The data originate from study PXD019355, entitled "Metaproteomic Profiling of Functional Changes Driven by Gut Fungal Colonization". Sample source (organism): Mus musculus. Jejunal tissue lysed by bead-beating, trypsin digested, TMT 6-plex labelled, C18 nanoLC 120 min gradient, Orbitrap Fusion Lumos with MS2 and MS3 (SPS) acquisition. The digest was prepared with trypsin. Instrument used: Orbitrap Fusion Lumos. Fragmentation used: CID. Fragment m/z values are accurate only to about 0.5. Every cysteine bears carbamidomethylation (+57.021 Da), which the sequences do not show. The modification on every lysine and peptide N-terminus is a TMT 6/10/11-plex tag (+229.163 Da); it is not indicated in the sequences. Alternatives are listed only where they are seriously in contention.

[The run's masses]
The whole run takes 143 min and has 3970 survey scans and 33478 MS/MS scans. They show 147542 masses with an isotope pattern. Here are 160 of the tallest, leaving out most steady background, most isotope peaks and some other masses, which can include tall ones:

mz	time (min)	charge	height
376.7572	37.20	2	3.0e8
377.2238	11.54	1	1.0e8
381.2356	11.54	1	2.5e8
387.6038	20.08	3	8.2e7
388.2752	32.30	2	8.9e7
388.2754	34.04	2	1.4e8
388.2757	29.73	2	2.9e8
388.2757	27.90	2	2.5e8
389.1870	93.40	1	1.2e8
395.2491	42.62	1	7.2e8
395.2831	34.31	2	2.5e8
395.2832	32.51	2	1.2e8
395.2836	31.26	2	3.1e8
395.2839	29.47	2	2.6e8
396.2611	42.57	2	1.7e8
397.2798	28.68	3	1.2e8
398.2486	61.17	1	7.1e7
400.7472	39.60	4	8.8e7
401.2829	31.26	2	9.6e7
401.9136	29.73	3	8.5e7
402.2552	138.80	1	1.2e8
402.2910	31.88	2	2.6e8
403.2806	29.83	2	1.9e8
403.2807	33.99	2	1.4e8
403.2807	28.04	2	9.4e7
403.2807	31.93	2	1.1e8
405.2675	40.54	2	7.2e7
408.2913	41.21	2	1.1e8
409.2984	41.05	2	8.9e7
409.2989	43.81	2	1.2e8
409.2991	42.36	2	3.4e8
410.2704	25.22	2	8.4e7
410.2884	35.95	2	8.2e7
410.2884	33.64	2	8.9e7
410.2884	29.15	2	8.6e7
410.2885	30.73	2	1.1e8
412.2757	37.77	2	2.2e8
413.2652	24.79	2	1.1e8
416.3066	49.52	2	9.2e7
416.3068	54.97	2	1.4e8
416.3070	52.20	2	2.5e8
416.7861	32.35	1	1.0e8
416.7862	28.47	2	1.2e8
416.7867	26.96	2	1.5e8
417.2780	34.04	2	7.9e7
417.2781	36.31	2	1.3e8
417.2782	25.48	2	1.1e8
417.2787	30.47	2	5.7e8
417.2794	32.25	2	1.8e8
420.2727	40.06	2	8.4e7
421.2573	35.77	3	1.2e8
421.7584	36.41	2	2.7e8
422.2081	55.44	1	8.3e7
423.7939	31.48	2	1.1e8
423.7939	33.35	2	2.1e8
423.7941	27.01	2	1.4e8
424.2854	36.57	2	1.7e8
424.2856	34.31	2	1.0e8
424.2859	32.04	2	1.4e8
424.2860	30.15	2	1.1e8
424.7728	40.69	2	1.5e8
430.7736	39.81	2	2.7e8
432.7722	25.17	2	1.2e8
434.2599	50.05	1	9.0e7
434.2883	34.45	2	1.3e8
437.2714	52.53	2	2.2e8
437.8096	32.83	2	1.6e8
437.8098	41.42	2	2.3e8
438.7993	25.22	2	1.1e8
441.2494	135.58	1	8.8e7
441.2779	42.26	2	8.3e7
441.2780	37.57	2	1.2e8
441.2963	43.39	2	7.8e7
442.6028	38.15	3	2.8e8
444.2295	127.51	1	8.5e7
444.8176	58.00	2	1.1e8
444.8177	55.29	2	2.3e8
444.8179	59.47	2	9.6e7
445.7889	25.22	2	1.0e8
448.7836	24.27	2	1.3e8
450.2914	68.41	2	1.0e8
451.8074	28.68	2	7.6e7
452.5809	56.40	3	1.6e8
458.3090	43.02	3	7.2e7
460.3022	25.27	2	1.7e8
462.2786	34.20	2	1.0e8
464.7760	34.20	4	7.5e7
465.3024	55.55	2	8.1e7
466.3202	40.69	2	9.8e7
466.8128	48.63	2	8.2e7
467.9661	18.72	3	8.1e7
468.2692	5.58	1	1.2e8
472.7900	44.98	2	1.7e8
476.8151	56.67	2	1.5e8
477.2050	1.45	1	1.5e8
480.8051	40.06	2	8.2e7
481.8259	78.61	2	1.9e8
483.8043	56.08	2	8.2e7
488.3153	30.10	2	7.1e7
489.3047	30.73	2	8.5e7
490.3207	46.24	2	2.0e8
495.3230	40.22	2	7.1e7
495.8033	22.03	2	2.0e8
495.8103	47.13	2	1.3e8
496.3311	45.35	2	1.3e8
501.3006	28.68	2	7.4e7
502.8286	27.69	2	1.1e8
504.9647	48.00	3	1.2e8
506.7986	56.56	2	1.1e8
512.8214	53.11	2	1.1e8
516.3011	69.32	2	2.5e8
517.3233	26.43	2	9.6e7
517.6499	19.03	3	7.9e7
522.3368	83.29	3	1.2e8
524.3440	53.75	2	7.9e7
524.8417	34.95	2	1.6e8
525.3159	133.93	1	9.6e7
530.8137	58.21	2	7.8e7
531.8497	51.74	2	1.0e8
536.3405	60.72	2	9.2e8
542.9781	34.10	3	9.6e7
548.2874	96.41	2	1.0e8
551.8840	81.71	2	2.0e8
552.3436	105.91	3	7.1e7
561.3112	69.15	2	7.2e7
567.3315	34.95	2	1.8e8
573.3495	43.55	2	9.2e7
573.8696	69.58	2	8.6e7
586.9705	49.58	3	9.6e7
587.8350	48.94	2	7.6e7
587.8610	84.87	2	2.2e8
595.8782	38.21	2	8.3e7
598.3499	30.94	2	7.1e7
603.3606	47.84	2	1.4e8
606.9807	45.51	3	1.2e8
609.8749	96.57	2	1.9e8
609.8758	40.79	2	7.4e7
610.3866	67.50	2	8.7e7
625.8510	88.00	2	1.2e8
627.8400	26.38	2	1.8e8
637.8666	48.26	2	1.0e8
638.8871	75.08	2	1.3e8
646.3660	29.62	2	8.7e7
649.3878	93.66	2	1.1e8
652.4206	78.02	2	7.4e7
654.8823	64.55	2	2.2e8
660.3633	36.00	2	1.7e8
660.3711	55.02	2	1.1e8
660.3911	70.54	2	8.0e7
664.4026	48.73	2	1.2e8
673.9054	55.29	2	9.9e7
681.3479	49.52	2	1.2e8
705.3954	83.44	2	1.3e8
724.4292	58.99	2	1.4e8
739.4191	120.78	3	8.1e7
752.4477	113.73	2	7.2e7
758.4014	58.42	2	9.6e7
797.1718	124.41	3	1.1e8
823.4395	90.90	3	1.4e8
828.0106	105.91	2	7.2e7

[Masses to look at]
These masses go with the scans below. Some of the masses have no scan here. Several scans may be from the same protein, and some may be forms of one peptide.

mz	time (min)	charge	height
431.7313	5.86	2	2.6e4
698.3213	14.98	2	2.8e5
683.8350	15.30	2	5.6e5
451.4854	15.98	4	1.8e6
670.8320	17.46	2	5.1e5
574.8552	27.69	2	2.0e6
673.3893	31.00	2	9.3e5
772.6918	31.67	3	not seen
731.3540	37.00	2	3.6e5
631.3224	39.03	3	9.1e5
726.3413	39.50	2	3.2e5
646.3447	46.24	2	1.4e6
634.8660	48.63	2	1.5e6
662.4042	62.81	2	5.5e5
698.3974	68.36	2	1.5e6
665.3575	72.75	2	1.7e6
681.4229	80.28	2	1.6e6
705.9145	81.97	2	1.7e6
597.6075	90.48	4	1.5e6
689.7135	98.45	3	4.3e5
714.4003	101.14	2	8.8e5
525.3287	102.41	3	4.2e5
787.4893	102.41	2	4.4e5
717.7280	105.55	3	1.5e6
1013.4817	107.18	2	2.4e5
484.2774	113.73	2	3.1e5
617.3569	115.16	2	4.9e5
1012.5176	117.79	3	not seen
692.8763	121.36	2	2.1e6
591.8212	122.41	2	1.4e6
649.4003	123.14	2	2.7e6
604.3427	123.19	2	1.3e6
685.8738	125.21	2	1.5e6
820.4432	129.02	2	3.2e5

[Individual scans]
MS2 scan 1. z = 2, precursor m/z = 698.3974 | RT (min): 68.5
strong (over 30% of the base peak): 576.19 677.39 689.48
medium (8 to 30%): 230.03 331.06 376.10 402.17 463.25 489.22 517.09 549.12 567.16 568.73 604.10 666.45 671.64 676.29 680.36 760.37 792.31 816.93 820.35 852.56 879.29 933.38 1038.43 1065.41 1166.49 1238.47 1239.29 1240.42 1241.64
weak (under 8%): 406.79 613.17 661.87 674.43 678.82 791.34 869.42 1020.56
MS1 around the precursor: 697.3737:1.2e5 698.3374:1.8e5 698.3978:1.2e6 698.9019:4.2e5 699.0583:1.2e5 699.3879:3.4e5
Match: TWSSELSK
Reliability: almost certain, 99%
Source protein: UDP-glucose 6-dehydrogenase (Ugdh, O70475)
Fragment annotation: 376.10 (y1 +K), 463.25 (y2 +S), 792.31 (y5 +SEL), 879.29 (y6 +S), 1065.41 (y7 +W), 331.06 (b1 +T), 517.09 (b2 +W), 604.10 (b3 +S), 820.35 (b5 +SE), 933.38 (b6 +L), 1020.56 (b7 +S), 489.22 (a2), 576.19 (y3 or a3), 689.48 (p-H2O^2)

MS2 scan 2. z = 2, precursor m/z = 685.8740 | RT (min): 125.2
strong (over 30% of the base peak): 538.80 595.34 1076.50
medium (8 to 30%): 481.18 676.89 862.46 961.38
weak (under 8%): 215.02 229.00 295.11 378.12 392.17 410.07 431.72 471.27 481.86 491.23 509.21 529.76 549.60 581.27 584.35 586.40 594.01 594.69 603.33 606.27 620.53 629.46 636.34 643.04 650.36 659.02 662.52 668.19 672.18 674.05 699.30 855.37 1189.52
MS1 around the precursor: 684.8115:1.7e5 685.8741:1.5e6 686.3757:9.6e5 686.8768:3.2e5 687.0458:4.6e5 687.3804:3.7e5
Match: LQLDYVDLY
Reliability: almost certain, 99%
Source protein: Aldo-keto reductase family 1 member C13 (Akr1c13, Q8VC28) (or a close relative)
Fragment annotation: 295.11 (y2 +LY), 410.07 (y3 +D), 672.18 (y5 +YV), 584.35 (b3 +LQL), 699.30 (b4 +D), 862.46 (b5 +Y), 961.38 (b6 +V), 1076.50 (b7 +D), 1189.52 (b8 +L), 491.23 (y4-H2O), 676.89 (p-H2O^2)

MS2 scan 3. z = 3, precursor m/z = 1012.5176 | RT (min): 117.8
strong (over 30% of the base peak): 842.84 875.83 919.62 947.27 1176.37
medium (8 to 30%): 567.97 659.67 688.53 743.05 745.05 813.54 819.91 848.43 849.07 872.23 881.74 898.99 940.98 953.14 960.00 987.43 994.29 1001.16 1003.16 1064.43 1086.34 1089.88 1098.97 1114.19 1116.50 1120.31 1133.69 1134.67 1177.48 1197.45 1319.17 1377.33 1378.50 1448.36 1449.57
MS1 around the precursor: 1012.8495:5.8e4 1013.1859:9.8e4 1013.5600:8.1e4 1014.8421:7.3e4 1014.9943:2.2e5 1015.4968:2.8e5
Match: SVEGCADDALAGLVASNPDLQLLQGHR
Reliability: about even, 60%
Source protein: Triokinase/FMN cyclase (Tkfc, Q8VC30), if the peptide is right
Fragment annotation: 1176.37 (y10), 987.43 (y19^2), 1134.67 (b9), 745.05 (b13^2), 1116.50 (b9-H2O), 1177.48 (y10 iso1)

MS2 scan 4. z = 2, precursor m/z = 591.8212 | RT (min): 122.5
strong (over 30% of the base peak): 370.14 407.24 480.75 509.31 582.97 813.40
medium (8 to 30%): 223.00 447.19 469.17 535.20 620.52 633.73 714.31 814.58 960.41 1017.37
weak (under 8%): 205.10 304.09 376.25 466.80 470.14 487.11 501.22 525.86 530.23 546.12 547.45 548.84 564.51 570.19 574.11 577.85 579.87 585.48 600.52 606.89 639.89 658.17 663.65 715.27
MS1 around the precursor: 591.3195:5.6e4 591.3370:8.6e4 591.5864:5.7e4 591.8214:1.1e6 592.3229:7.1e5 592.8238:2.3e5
Match: ENLQVFGF
Reliability: almost certain, 99%
Source protein: Aldo-keto reductase family 1 member C13 (Akr1c13, Q8VC28)
Fragment annotation: 223.00 (y2 +GF), 370.14 (y3 +F), 469.17 (y4 +V), 714.31 (b4), 813.40 (b5 +V), 960.41 (b6 +F), 1017.37 (b7 +G), 205.10 (y2-H2O), 582.97 (p-H2O^2), 470.14 (y4 iso1), 715.27 (b4 iso1), 814.58 (b5 iso1)

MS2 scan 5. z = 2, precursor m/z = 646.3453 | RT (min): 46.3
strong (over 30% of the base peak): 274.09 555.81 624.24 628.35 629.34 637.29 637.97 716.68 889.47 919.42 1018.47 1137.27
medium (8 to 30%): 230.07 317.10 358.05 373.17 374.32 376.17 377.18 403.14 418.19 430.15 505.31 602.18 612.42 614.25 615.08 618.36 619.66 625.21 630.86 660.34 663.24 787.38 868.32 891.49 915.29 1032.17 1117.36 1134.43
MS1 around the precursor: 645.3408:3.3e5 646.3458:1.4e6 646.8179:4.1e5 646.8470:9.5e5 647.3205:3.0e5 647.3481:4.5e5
Match: FQGTPEEVR
Reliability: almost certain, 99%
Source protein: Pancreatic triacylglycerol lipase (Pnlip, Q6P8U6)
Fragment annotation: 274.09 (y2 +VR), 403.14 (y3 +E), 629.34 (y5 +PE), 787.38 (y7 +GT), 915.29 (y8 +Q), 377.18 (b1 +F), 505.31 (b2 +Q), 663.24 (b4 +GT), 889.47 (b6 +PE), 1018.47 (b7 +E), 637.29 (p-H2O^2)

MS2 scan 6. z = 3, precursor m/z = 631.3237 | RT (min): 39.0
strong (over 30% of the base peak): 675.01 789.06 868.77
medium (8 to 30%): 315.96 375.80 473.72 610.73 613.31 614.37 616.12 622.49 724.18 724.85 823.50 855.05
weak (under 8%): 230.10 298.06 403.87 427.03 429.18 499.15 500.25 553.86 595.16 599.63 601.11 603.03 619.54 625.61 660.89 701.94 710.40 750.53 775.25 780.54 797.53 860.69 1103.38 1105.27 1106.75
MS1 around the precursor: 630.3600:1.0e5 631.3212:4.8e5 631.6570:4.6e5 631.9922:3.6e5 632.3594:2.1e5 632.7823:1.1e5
Match: YKPVCNQVECH
Reliability: almost certain, 99%
Source protein: Aldo-keto reductase family 1 member C13 (Akr1c13, Q8VC28) (or a close relative)
Fragment annotation: 315.96 (y2 +CH), 375.80 (b2^2 +YK), 1106.75 (b5 +PVC), 553.86 (b5^2), 610.73 (b6^2 +N), 675.01 (b7^2 +Q), 724.18 (b8^2 +V), 789.06 (b9^2 +E), 868.77 (b10^2 +C), 298.06 (y2-H2O), 473.72 (y7^2 or b4^2), 625.61 (p-H2O^3)

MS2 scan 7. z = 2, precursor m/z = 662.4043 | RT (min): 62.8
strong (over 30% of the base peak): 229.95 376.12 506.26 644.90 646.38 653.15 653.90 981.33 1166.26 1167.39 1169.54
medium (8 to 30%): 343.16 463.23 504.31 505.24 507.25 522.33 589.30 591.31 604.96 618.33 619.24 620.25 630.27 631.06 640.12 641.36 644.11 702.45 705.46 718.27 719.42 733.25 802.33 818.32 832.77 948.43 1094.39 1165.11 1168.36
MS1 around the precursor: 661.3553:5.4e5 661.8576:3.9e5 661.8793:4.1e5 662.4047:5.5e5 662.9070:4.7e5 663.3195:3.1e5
Match: LYLNQSK
Reliability: almost certain, 99%
Source protein: a variant or close relative of Aldo-keto reductase family 1 member C13 (Akr1c13, Q8VC28)
Fragment annotation: 376.12 (y1 +K), 463.23 (y2 +S), 705.46 (y4 +NQ), 818.32 (y5 +L), 981.33 (y6 +Y), 343.16 (b1 +L), 506.26 (b2 +Y), 619.24 (b3 +L), 733.25 (b4 +N), 948.43 (b6 +QS), 591.31 (y3 or a3), 653.15 (p-H2O^2), 507.25 (b2 iso1)

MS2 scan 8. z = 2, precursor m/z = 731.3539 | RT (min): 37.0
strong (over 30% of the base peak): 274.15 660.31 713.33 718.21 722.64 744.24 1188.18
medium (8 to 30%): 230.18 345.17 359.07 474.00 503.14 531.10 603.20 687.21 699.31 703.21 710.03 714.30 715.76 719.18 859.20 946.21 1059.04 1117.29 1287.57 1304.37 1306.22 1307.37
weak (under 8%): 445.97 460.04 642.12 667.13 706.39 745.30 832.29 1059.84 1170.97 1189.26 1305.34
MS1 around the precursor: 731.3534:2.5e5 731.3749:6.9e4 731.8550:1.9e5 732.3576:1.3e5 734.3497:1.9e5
Match: DEEDNNLEVR
Reliability: almost certain, 99%
Source protein: Dolichyl-diphosphooligosaccharide--protein glycosyltransferase subunit 1 (Rpn1, Q91YQ5)
Fragment annotation: 274.15 (y2 +VR), 744.24 (y6), 859.20 (y7 +D), 1117.29 (y9 +EE), 345.17 (b1 +D), 474.00 (b2 +E), 603.20 (b3 +E), 718.21 (b4 +D), 832.29 (b5 +N), 946.21 (b6 +N), 1188.18 (b8 +LE), 1287.57 (b9 +V), 445.97 (a2), 719.18 (b4 iso1), 745.30 (y6 iso1), 1189.26 (b8 iso1)

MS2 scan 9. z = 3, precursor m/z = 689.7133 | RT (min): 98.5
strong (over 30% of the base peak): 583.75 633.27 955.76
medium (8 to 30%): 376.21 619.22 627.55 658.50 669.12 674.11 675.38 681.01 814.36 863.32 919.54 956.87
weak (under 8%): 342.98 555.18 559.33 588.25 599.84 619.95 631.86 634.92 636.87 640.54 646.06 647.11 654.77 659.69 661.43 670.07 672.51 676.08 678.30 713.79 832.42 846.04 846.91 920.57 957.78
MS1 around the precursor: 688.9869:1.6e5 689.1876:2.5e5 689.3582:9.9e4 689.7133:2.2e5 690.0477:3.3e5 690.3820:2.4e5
Match: LWCTCFRPELVK
Reliability: highly likely, 90%
Source protein: Aldo-keto reductase family 1 member C13 (Akr1c13, Q8VC28)
Fragment annotation: 376.21 (y1 +K), 814.36 (y5), 559.33 (y7^2 +FR), 863.32 (y11^2), 627.55 (b7^2), 676.08 (b8^2 +P), 681.01 (y9-H2O^2), 661.43 (a3)

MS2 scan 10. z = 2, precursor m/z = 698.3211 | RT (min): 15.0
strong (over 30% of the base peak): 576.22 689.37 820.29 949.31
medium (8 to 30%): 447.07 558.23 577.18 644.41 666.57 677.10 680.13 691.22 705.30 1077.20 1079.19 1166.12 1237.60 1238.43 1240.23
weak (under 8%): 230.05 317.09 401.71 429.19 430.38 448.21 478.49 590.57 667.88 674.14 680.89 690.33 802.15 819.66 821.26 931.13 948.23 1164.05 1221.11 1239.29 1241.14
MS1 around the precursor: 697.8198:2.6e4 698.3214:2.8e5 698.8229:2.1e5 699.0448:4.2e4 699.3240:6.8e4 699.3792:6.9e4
Match: SMQEDEQSGR
Reliability: almost certain, 99%
Source protein: Vesicle-trafficking protein SEC22b (Sec22b, O08547)
Fragment annotation: 447.07 (y4), 691.22 (y6 +DE), 820.29 (y7 +E), 948.23 (y8 +Q), 1079.19 (y9 +M), 317.09 (b1 +S), 448.21 (b2 +M), 705.30 (b4 +QE), 949.31 (b6 +DE), 429.19 (y4-H2O), 674.14 (y6-NH3), 401.71 (y7-H2O^2), 558.23 (b3-H2O or y5-H2O), 576.22 (y5 or b3), 689.37 (p-H2O^2), 821.26 (y7 iso1)

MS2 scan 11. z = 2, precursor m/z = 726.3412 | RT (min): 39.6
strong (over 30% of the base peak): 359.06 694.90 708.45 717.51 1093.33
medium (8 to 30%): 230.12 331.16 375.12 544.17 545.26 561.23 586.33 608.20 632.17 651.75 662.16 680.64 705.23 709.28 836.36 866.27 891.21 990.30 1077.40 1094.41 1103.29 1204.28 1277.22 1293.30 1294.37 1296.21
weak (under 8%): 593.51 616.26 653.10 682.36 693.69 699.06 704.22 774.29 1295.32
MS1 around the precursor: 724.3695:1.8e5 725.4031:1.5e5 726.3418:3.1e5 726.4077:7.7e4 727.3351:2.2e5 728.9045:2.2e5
Match: EPCFQGEAER
Reliability: highly likely, 95%
Source protein: CMP-N-acetylneuraminate-beta-galactosamide-alpha-2,3-sialyltransferase 4 (St3gal4, Q91Y74)
Fragment annotation: 375.12 (y3 +AER), 561.23 (y5 +GE), 836.36 (y7 +FQ), 1093.33 (y9 +PC), 359.06 (b1 +E), 616.26 (b3 +PC), 891.21 (b5 +FQ), 1077.40 (b7 +GE), 544.17 (y5-NH3), 331.16 (a1), 717.51 (p-H2O^2), 1094.41 (y9 iso1)

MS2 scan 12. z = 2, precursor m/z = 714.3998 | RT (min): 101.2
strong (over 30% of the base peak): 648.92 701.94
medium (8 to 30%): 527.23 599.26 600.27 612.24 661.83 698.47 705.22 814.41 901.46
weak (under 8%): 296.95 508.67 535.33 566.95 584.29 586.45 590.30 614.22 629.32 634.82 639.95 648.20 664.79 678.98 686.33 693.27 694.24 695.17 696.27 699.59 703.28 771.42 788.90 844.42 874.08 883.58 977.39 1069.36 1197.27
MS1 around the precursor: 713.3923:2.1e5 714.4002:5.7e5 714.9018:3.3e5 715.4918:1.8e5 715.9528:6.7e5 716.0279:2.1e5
Match: EGPSLTSPAQVL
Reliability: highly likely, 90%
Source protein: Triokinase/FMN cyclase (Tkfc, Q8VC30)
Fragment annotation: 527.23 (y5), 614.22 (y6 +S), 600.27 (b4), 814.41 (b6 +LT), 901.46 (b7 +S), 705.22 (p-H2O^2)

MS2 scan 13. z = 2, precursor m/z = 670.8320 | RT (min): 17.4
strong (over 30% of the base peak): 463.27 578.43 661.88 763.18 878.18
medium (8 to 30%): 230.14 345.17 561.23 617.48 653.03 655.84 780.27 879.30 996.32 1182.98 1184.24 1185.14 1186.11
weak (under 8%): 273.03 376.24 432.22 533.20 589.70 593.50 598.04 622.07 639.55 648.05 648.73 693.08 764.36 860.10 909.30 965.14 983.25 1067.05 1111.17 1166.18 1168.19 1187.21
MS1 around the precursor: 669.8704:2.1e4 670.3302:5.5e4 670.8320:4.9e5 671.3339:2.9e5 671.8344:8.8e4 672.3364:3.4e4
Match: DSESDDSK
Reliability: almost certain, 99%
Source protein: Chromobox protein homolog 3 (Cbx3, P23198)
Fragment annotation: 376.24 (y1 +K), 463.27 (y2 +S), 578.43 (y3 +D), 780.27 (y5 +SD), 909.30 (y6 +E), 996.32 (y7 +S), 345.17 (b1 +D), 432.22 (b2 +S), 561.23 (b3 +E), 763.18 (b5 +SD), 878.18 (b6 +D), 533.20 (a3), 661.88 (p-H2O^2), 764.36 (b5 iso1), 879.30 (b6 iso1)

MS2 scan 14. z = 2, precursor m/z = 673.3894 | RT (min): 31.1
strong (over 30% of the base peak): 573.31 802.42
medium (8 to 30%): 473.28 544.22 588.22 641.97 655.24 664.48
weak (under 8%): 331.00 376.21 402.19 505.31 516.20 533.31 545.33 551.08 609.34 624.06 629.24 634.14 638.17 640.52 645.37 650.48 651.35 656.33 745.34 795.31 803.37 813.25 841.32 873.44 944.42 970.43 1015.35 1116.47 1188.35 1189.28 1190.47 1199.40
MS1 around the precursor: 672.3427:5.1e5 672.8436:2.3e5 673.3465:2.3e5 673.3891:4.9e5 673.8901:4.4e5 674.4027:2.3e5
Match: GGEELSAPK
Reliability: about even, 55%
Source protein: Laminin subunit gamma-3 (Lamc3, Q9R0B6), if the peptide is right
Fragment annotation: 376.21 (y1 +K), 544.22 (y3 +AP), 802.42 (b6), 970.43 (b8 +AP), 473.28 (y2 or b3), 664.48 (p-H2O^2), 545.33 (y3 iso1), 803.37 (b6 iso1)

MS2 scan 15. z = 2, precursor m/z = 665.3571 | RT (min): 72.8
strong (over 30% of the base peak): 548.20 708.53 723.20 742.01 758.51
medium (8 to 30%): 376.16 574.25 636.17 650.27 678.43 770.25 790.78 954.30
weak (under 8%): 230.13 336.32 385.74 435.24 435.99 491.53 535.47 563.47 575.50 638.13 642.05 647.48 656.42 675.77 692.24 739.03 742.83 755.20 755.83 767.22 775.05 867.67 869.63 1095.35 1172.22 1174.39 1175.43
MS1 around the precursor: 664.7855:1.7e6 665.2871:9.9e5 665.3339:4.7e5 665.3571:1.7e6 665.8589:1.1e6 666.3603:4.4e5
Match: GFEEFDK
Reliability: about even, 50%
Source protein: Thioredoxin domain-containing protein 17 (Txndc17, Q9CQM5), if the peptide is right
Fragment annotation: 376.16 (y1 +K), 638.13 (y3 +FD), 767.22 (y4 +E), 692.24 (b4), 954.30 (b6 +FD), 656.42 (p-H2O^2)

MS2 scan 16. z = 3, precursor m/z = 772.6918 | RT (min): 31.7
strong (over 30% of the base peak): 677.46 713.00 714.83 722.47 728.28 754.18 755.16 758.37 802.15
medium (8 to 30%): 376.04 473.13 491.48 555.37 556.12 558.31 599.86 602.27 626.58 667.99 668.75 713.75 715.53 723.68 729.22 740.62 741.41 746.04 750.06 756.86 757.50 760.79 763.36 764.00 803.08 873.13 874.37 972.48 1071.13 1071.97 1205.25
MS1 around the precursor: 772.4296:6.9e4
Match: GEADEHLESSSAAPTEGAGDR selected as M+1
Reliability: about even, 60%
Source protein: Torsin-1A-interacting protein 2 (Tor1aip2, Q8BYU6), if the peptide is right
Fragment annotation: 802.15 (y8), 473.13 (y10^2 +AA), 667.99 (y14^2), 602.27 (b4), 491.48 (b7^2 +EHL), 556.12 (b8^2 +E), 757.50 (b13^2), 1071.13 (b20^2), 715.53 (y15-H2O^2), 713.00 (b12-H2O^2), 677.46 (b11-H2O^2 or y20^3), 803.08 (y8 iso1)

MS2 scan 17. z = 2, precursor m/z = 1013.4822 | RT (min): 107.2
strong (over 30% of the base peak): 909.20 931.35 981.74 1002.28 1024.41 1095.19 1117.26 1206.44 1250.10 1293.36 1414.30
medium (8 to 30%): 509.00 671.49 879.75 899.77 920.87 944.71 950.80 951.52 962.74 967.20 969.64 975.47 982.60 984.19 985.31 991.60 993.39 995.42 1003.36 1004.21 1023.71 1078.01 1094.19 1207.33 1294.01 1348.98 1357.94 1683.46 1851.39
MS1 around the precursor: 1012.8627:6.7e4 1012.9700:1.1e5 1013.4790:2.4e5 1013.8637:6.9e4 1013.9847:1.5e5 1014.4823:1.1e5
Match: LGCFSDDAPWSGTLDR
Reliability: more likely than not, 70%
Source protein: Pancreatic triacylglycerol lipase (Pnlip, Q6P8U6), if the peptide is right
Fragment annotation: 931.35 (y8), 1002.28 (y9 +A), 1117.26 (y10 +D), 1683.46 (y15), 909.20 (b6), 1024.41 (b7 +D), 1095.19 (b8 +A), 1851.39 (b15), 984.19 (y9-H2O), 985.31 (y9-NH3), 1004.21 (p-H2O^2), 1003.36 (y9 iso1)

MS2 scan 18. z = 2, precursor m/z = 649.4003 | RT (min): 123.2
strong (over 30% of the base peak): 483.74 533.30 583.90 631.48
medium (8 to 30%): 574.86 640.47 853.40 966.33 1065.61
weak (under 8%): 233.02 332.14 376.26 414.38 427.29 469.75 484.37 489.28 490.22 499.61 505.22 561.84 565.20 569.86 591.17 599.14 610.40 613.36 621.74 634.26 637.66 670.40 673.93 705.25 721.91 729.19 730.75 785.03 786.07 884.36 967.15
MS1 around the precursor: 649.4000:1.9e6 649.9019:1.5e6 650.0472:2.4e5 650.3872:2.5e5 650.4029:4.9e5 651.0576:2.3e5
Match: IAPVDQIVTL
Reliability: almost certain, 99%
Source protein: Triokinase/FMN cyclase (Tkfc, Q8VC30)
Fragment annotation: 233.02 (y2 +TL), 332.14 (y3 +V), 884.36 (y8), 414.38 (b2 +IA), 610.40 (b4 +PV), 853.40 (b6 +DQ), 966.33 (b7 +I), 1065.61 (b8 +V), 427.29 (y4-H2O), 670.40 (y6-H2O), 640.47 (p-H2O^2), 967.15 (b7 iso1)

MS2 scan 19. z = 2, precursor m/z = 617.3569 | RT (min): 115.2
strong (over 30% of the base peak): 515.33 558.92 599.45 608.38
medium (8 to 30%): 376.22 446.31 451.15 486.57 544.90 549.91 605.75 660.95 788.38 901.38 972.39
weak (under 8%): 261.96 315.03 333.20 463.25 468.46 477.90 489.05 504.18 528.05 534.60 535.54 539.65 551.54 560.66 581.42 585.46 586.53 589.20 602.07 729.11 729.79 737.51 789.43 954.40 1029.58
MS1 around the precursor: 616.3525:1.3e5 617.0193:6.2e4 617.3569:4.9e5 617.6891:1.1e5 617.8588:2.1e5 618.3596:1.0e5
Match: GMLTGVIAGSV
Reliability: almost certain, 99%
Source protein: Triokinase/FMN cyclase (Tkfc, Q8VC30)
Fragment annotation: 261.96 (y3 +GSV), 333.20 (y4 +A), 446.31 (y5 +I), 788.38 (b6), 901.38 (b7 +I), 972.39 (b8 +A), 1029.58 (b9 +G), 315.03 (y4-H2O), 954.40 (b8-H2O), 608.38 (p-H2O^2), 789.43 (b6 iso1)

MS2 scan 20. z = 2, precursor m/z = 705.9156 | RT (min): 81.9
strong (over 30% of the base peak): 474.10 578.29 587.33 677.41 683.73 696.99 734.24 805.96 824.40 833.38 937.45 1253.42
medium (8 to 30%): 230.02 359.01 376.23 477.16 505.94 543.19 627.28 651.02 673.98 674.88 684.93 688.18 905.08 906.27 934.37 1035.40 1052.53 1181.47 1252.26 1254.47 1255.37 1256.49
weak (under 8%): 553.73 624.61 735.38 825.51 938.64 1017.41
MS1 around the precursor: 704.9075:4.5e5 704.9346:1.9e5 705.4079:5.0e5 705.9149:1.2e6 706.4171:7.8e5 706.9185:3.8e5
Match: EDLFVTTK
Reliability: almost certain, 99%
Source protein: a variant or close relative of Aldo-keto reductase family 1 member C13 (Akr1c13, Q8VC28)
Fragment annotation: 376.23 (y1 +K), 477.16 (y2 +T), 578.29 (y3 +T), 677.41 (y4 +V), 824.40 (y5 +F), 937.45 (y6 +L), 1052.53 (y7 +D), 359.01 (b1 +E), 474.10 (b2 +D), 587.33 (b3 +L), 734.24 (b4 +F), 833.38 (b5 +V), 934.37 (b6 +T), 1035.40 (b7 +T), 1017.41 (b7-H2O), 696.99 (p-H2O^2), 735.38 (b4 iso1), 825.51 (y5 iso1), 938.64 (y6 iso1)

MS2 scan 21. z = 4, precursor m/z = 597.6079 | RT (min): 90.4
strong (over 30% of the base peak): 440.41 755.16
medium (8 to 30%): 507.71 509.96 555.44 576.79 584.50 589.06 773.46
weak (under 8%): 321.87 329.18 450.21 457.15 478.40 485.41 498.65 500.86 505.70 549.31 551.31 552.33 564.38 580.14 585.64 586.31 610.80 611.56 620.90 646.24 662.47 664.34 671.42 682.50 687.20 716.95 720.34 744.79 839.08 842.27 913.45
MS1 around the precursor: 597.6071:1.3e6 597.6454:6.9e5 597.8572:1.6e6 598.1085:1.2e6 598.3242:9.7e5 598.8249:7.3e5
Match: no peptide assigned

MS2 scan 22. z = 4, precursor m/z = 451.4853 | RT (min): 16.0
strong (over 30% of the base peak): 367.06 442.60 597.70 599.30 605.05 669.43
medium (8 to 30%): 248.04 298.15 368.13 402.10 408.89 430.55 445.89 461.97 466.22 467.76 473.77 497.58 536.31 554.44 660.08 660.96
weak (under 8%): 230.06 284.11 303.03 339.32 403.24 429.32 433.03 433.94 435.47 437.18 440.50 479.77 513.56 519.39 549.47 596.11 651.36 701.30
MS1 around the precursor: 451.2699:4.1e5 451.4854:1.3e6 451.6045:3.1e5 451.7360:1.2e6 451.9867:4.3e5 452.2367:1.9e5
Match: unassigned

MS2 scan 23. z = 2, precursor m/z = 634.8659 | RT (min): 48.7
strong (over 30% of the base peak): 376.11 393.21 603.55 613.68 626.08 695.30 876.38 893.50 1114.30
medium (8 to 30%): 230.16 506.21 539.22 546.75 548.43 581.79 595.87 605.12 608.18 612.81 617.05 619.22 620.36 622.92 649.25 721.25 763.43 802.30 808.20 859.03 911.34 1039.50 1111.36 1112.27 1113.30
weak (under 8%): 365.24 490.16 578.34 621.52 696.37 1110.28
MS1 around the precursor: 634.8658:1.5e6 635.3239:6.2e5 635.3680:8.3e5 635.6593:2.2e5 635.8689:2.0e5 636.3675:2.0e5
Match: YLNTGDK
Reliability: almost certain, 98%
Source protein: Pancreatic triacylglycerol lipase (Pnlip, Q6P8U6)
Fragment annotation: 376.11 (y1 +K), 548.43 (y3 +GD), 649.25 (y4 +T), 763.43 (y5 +N), 876.38 (y6 +L), 393.21 (b1 +Y), 506.21 (b2 +L), 620.36 (b3 +N), 721.25 (b4 +T), 893.50 (b6 +GD), 365.24 (a1), 626.08 (p-H2O^2), 621.52 (b3 iso1)

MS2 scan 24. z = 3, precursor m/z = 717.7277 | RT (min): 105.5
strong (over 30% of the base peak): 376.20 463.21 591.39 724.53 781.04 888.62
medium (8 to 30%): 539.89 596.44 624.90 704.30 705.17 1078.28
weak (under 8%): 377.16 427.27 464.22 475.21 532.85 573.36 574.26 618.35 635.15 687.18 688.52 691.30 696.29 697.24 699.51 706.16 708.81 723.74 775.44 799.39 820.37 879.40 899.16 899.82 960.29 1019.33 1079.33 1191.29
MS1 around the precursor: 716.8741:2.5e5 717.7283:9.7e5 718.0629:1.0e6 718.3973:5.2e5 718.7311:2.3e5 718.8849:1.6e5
Match: AYQVEEEIGQAIQSK
Reliability: almost certain, 99%
Source protein: Aldo-keto reductase family 1 member C13 (Akr1c13, Q8VC28)
Fragment annotation: 376.20 (y1 +K), 463.21 (y2 +S), 591.39 (y3 +Q), 704.30 (y4 +I), 775.44 (y5 +A), 464.22 (b2 +AY), 691.30 (b4 +QV), 820.37 (b5 +E), 1078.28 (b7 +EE), 539.89 (b7^2), 596.44 (b8^2 +I), 624.90 (b9^2 +G), 724.53 (b11^2 +QA), 781.04 (b12^2 +I), 888.62 (b14^2 +QS), 573.36 (y3-H2O), 879.40 (b14-H2O^2), 377.16 (y1 iso1), 1079.33 (b7 iso1)

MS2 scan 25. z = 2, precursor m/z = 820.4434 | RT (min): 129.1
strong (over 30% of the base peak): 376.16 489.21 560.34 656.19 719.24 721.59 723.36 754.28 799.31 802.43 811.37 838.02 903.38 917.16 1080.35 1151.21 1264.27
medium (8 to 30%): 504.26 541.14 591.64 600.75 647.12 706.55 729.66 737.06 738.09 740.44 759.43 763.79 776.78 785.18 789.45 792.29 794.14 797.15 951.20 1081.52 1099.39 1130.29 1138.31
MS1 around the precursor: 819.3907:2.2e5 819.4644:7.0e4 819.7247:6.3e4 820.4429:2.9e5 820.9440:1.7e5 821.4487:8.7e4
Match: no confident match

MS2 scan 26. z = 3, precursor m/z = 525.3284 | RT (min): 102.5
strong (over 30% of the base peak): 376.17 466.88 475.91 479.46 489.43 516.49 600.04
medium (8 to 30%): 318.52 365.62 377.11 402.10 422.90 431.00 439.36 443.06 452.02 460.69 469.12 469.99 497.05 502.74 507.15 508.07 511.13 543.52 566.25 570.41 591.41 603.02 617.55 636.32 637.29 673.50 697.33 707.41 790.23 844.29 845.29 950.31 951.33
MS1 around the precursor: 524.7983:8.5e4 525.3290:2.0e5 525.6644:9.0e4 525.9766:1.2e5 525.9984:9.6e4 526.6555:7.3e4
Match: EQPIFLQLK
Reliability: almost certain, 99%
Source protein: CMP-N-acetylneuraminate-beta-galactosamide-alpha-2,3-sialyltransferase 4 (St3gal4, Q91Y74)
Fragment annotation: 376.17 (y1 +K), 489.43 (y2 +L), 617.55 (y3 +Q), 365.62 (y4^2 +L), 439.36 (y5^2 +F), 697.33 (b4), 844.29 (b5 +F), 422.90 (b5^2), 479.46 (b6^2 +L), 543.52 (b7^2 +Q), 600.04 (b8^2 +L), 469.12 (b2-H2O), 566.25 (b3-H2O), 377.11 (y1 iso1)

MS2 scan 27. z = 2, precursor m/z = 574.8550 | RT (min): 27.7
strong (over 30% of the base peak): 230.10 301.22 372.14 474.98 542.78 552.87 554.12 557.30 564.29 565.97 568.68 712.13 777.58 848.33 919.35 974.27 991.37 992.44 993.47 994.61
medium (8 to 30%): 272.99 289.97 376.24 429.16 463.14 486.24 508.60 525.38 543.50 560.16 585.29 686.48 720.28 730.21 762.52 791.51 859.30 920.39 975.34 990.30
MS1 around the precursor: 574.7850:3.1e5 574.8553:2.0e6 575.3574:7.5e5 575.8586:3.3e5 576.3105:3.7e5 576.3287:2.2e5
Match: AAGGVTSK
Reliability: almost certain, 99%
Source protein: Triokinase/FMN cyclase (Tkfc, Q8VC30)
Fragment annotation: 376.24 (y1 +K), 463.14 (y2 +S), 564.29 (y3 +T), 720.28 (y5 +GV), 777.58 (y6 +G), 848.33 (y7 +A), 301.22 (b1 +A), 372.14 (b2 +A), 429.16 (b3 +G), 486.24 (b4 +G), 585.29 (b5 +V), 686.48 (b6 +T), 272.99 (a1), 565.97 (p-H2O^2)

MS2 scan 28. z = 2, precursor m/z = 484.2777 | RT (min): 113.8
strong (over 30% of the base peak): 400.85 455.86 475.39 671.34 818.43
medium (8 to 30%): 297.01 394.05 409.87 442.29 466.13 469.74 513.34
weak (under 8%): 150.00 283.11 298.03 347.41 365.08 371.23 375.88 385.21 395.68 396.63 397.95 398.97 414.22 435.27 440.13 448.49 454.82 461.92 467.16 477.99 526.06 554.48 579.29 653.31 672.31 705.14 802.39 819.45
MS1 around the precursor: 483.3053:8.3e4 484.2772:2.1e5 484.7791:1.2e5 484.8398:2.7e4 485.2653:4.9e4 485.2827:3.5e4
Match: ALVGTFM
Reliability: highly likely, 95%
Source protein: Triokinase/FMN cyclase (Tkfc, Q8VC30)
Fragment annotation: 150.00 (y1 +M), 297.01 (y2 +F), 414.22 (b2 +AL), 513.34 (b3 +V), 671.34 (b5 +GT), 818.43 (b6 +F), 653.31 (b5-H2O), 475.39 (p-H2O^2), 672.31 (b5 iso1), 819.45 (b6 iso1)

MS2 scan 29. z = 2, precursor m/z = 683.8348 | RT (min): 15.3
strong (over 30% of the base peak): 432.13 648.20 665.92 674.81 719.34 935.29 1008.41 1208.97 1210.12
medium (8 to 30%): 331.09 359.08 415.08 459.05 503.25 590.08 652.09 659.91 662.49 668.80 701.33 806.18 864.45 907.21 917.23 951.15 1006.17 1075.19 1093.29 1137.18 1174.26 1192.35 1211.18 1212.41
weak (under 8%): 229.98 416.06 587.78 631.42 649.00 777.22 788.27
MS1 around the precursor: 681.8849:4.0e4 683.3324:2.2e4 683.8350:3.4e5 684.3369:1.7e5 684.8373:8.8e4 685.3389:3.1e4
Match: EGSSESEASVR
Reliability: almost certain, 99%
Source protein: Cingulin (Cgn, P59242)
Fragment annotation: 432.13 (y4), 648.20 (y6 +SE), 777.22 (y7 +E), 864.45 (y8 +S), 951.15 (y9 +S), 1008.41 (y10 +G), 359.08 (b1 +E), 503.25 (b3 +GS), 590.08 (b4 +S), 719.34 (b5 +E), 806.18 (b6 +S), 935.29 (b7 +E), 1006.17 (b8 +A), 1093.29 (b9 +S), 1192.35 (b10 +V), 415.08 (y4-NH3), 631.42 (y6-NH3), 701.33 (b5-H2O), 788.27 (b6-H2O), 917.23 (b7-H2O), 331.09 (a1), 907.21 (a7), 674.81 (p-H2O^2)

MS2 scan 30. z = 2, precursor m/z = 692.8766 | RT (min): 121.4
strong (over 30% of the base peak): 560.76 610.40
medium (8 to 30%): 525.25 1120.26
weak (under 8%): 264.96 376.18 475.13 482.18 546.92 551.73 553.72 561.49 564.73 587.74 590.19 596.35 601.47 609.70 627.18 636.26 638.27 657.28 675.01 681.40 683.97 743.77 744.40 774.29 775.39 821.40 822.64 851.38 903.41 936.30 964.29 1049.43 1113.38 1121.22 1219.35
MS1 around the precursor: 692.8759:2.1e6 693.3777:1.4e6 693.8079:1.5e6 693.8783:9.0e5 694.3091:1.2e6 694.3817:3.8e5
Match: unassigned

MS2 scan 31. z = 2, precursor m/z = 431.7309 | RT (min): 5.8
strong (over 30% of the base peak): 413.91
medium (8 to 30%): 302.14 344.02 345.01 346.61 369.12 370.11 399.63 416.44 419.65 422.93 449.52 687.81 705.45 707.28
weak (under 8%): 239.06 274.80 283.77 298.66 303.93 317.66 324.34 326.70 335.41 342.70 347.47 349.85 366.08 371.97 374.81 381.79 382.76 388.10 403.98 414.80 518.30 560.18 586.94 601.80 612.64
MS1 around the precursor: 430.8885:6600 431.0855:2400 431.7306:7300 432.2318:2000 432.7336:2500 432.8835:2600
Match: unassigned

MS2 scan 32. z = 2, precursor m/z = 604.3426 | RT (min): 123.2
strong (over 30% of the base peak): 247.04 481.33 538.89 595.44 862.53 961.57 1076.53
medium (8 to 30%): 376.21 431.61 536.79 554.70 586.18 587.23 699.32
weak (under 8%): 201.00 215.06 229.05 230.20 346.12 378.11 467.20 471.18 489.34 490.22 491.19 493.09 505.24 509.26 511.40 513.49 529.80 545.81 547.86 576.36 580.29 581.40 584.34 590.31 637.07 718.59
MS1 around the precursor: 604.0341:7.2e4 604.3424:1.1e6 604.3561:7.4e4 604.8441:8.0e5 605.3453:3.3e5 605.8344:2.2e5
Compared with scan 2, this peptide measures about 163.06 Da lighter. The peaks in common include that scan's b3, b4, b5, b6 and b7. Shifted by that mass: scan 2's y3 to 247.04 (y2 here), y5 to 509.26 (y4 here).
Match: LQLDYVDL
Reliability: almost certain, 99%
Source protein: Aldo-keto reductase family 1 member C13 (Akr1c13, Q8VC28) (or a close relative)
Fragment annotation: 247.04 (y2 +DL), 346.12 (y3 +V), 509.26 (y4 +Y), 471.18 (b2 +LQ), 584.34 (b3 +L), 699.32 (b4 +D), 862.53 (b5 +Y), 961.57 (b6 +V), 1076.53 (b7 +D), 229.05 (y2-H2O), 491.19 (y4-H2O), 595.44 (p-H2O^2)

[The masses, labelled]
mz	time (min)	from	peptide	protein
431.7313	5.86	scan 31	no label	-
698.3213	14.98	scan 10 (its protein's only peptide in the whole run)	SMQEDEQSGR	Sec22b (rests on one peptide)
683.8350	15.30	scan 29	EGSSESEASVR	Cgn
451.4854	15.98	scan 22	no label	-
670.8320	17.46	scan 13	DSESDDSK	Cbx3
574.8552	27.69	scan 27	AAGGVTSK	Tkfc
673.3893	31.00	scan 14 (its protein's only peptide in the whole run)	GGEELSAPK (uncertain)	Lamc3, if the peptide is right (rests on one peptide)
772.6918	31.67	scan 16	GEADEHLESSSAAPTEGAGDR selected as M+1 (uncertain)	Tor1aip2, if the peptide is right
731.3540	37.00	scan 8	DEEDNNLEVR	Rpn1
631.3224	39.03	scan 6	YKPVCNQVECH	Akr1c13 (or a close relative)
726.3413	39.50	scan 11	EPCFQGEAER	St3gal4
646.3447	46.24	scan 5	FQGTPEEVR	Pnlip
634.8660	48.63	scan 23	YLNTGDK	Pnlip
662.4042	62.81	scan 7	LYLNQSK	a variant or close relative of Akr1c13
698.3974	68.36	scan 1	TWSSELSK	Ugdh
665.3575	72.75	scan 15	GFEEFDK (uncertain)	Txndc17, if the peptide is right
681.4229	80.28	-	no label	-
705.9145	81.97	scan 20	EDLFVTTK	a variant or close relative of Akr1c13
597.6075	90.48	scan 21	no label	-
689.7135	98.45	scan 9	LWCTCFRPELVK	Akr1c13
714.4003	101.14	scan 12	EGPSLTSPAQVL	Tkfc
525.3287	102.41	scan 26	EQPIFLQLK	St3gal4
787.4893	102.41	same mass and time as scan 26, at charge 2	EQPIFLQLK	St3gal4
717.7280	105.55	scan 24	AYQVEEEIGQAIQSK	Akr1c13
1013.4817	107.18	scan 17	LGCFSDDAPWSGTLDR (uncertain)	Pnlip, if the peptide is right
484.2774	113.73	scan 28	ALVGTFM	Tkfc
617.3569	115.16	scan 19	GMLTGVIAGSV	Tkfc
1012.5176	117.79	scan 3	SVEGCADDALAGLVASNPDLQLLQGHR (uncertain)	Tkfc, if the peptide is right
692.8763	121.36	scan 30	no label	-
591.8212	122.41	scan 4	ENLQVFGF	Akr1c13
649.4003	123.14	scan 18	IAPVDQIVTL	Tkfc
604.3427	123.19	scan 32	LQLDYVDL	Akr1c13 (or a close relative)
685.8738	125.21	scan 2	LQLDYVDLY	Akr1c13 (or a close relative)
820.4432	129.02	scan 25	no label	-

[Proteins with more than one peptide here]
- Scans 2, 4, 6, 7, 9, 20, 24 and 32: 8 peptides of Aldo-keto reductase family 1 member C13 (Akr1c13, Q8VC28) or of its close relatives.
- Scans 5 and 23: 2 peptides of Pancreatic triacylglycerol lipase (Pnlip, Q6P8U6). These scans cover residues 199-207 and 343-349 of its 465 residues. Scan 17 may belong here too.
- Scans 11 and 26: 2 peptides of CMP-N-acetylneuraminate-beta-galactosamide-alpha-2,3-sialyltransferase 4 (St3gal4, Q91Y74). These scans cover residues 44-53 and 65-73 of its 333 residues.
- Scans 12, 18, 19, 27 and 28: 5 peptides of Triokinase/FMN cyclase (Tkfc, Q8VC30). These scans cover residues 70-80, 231-240, 298-304, 365-372 and 421-432 of its 578 residues. Scan 3 may belong here too.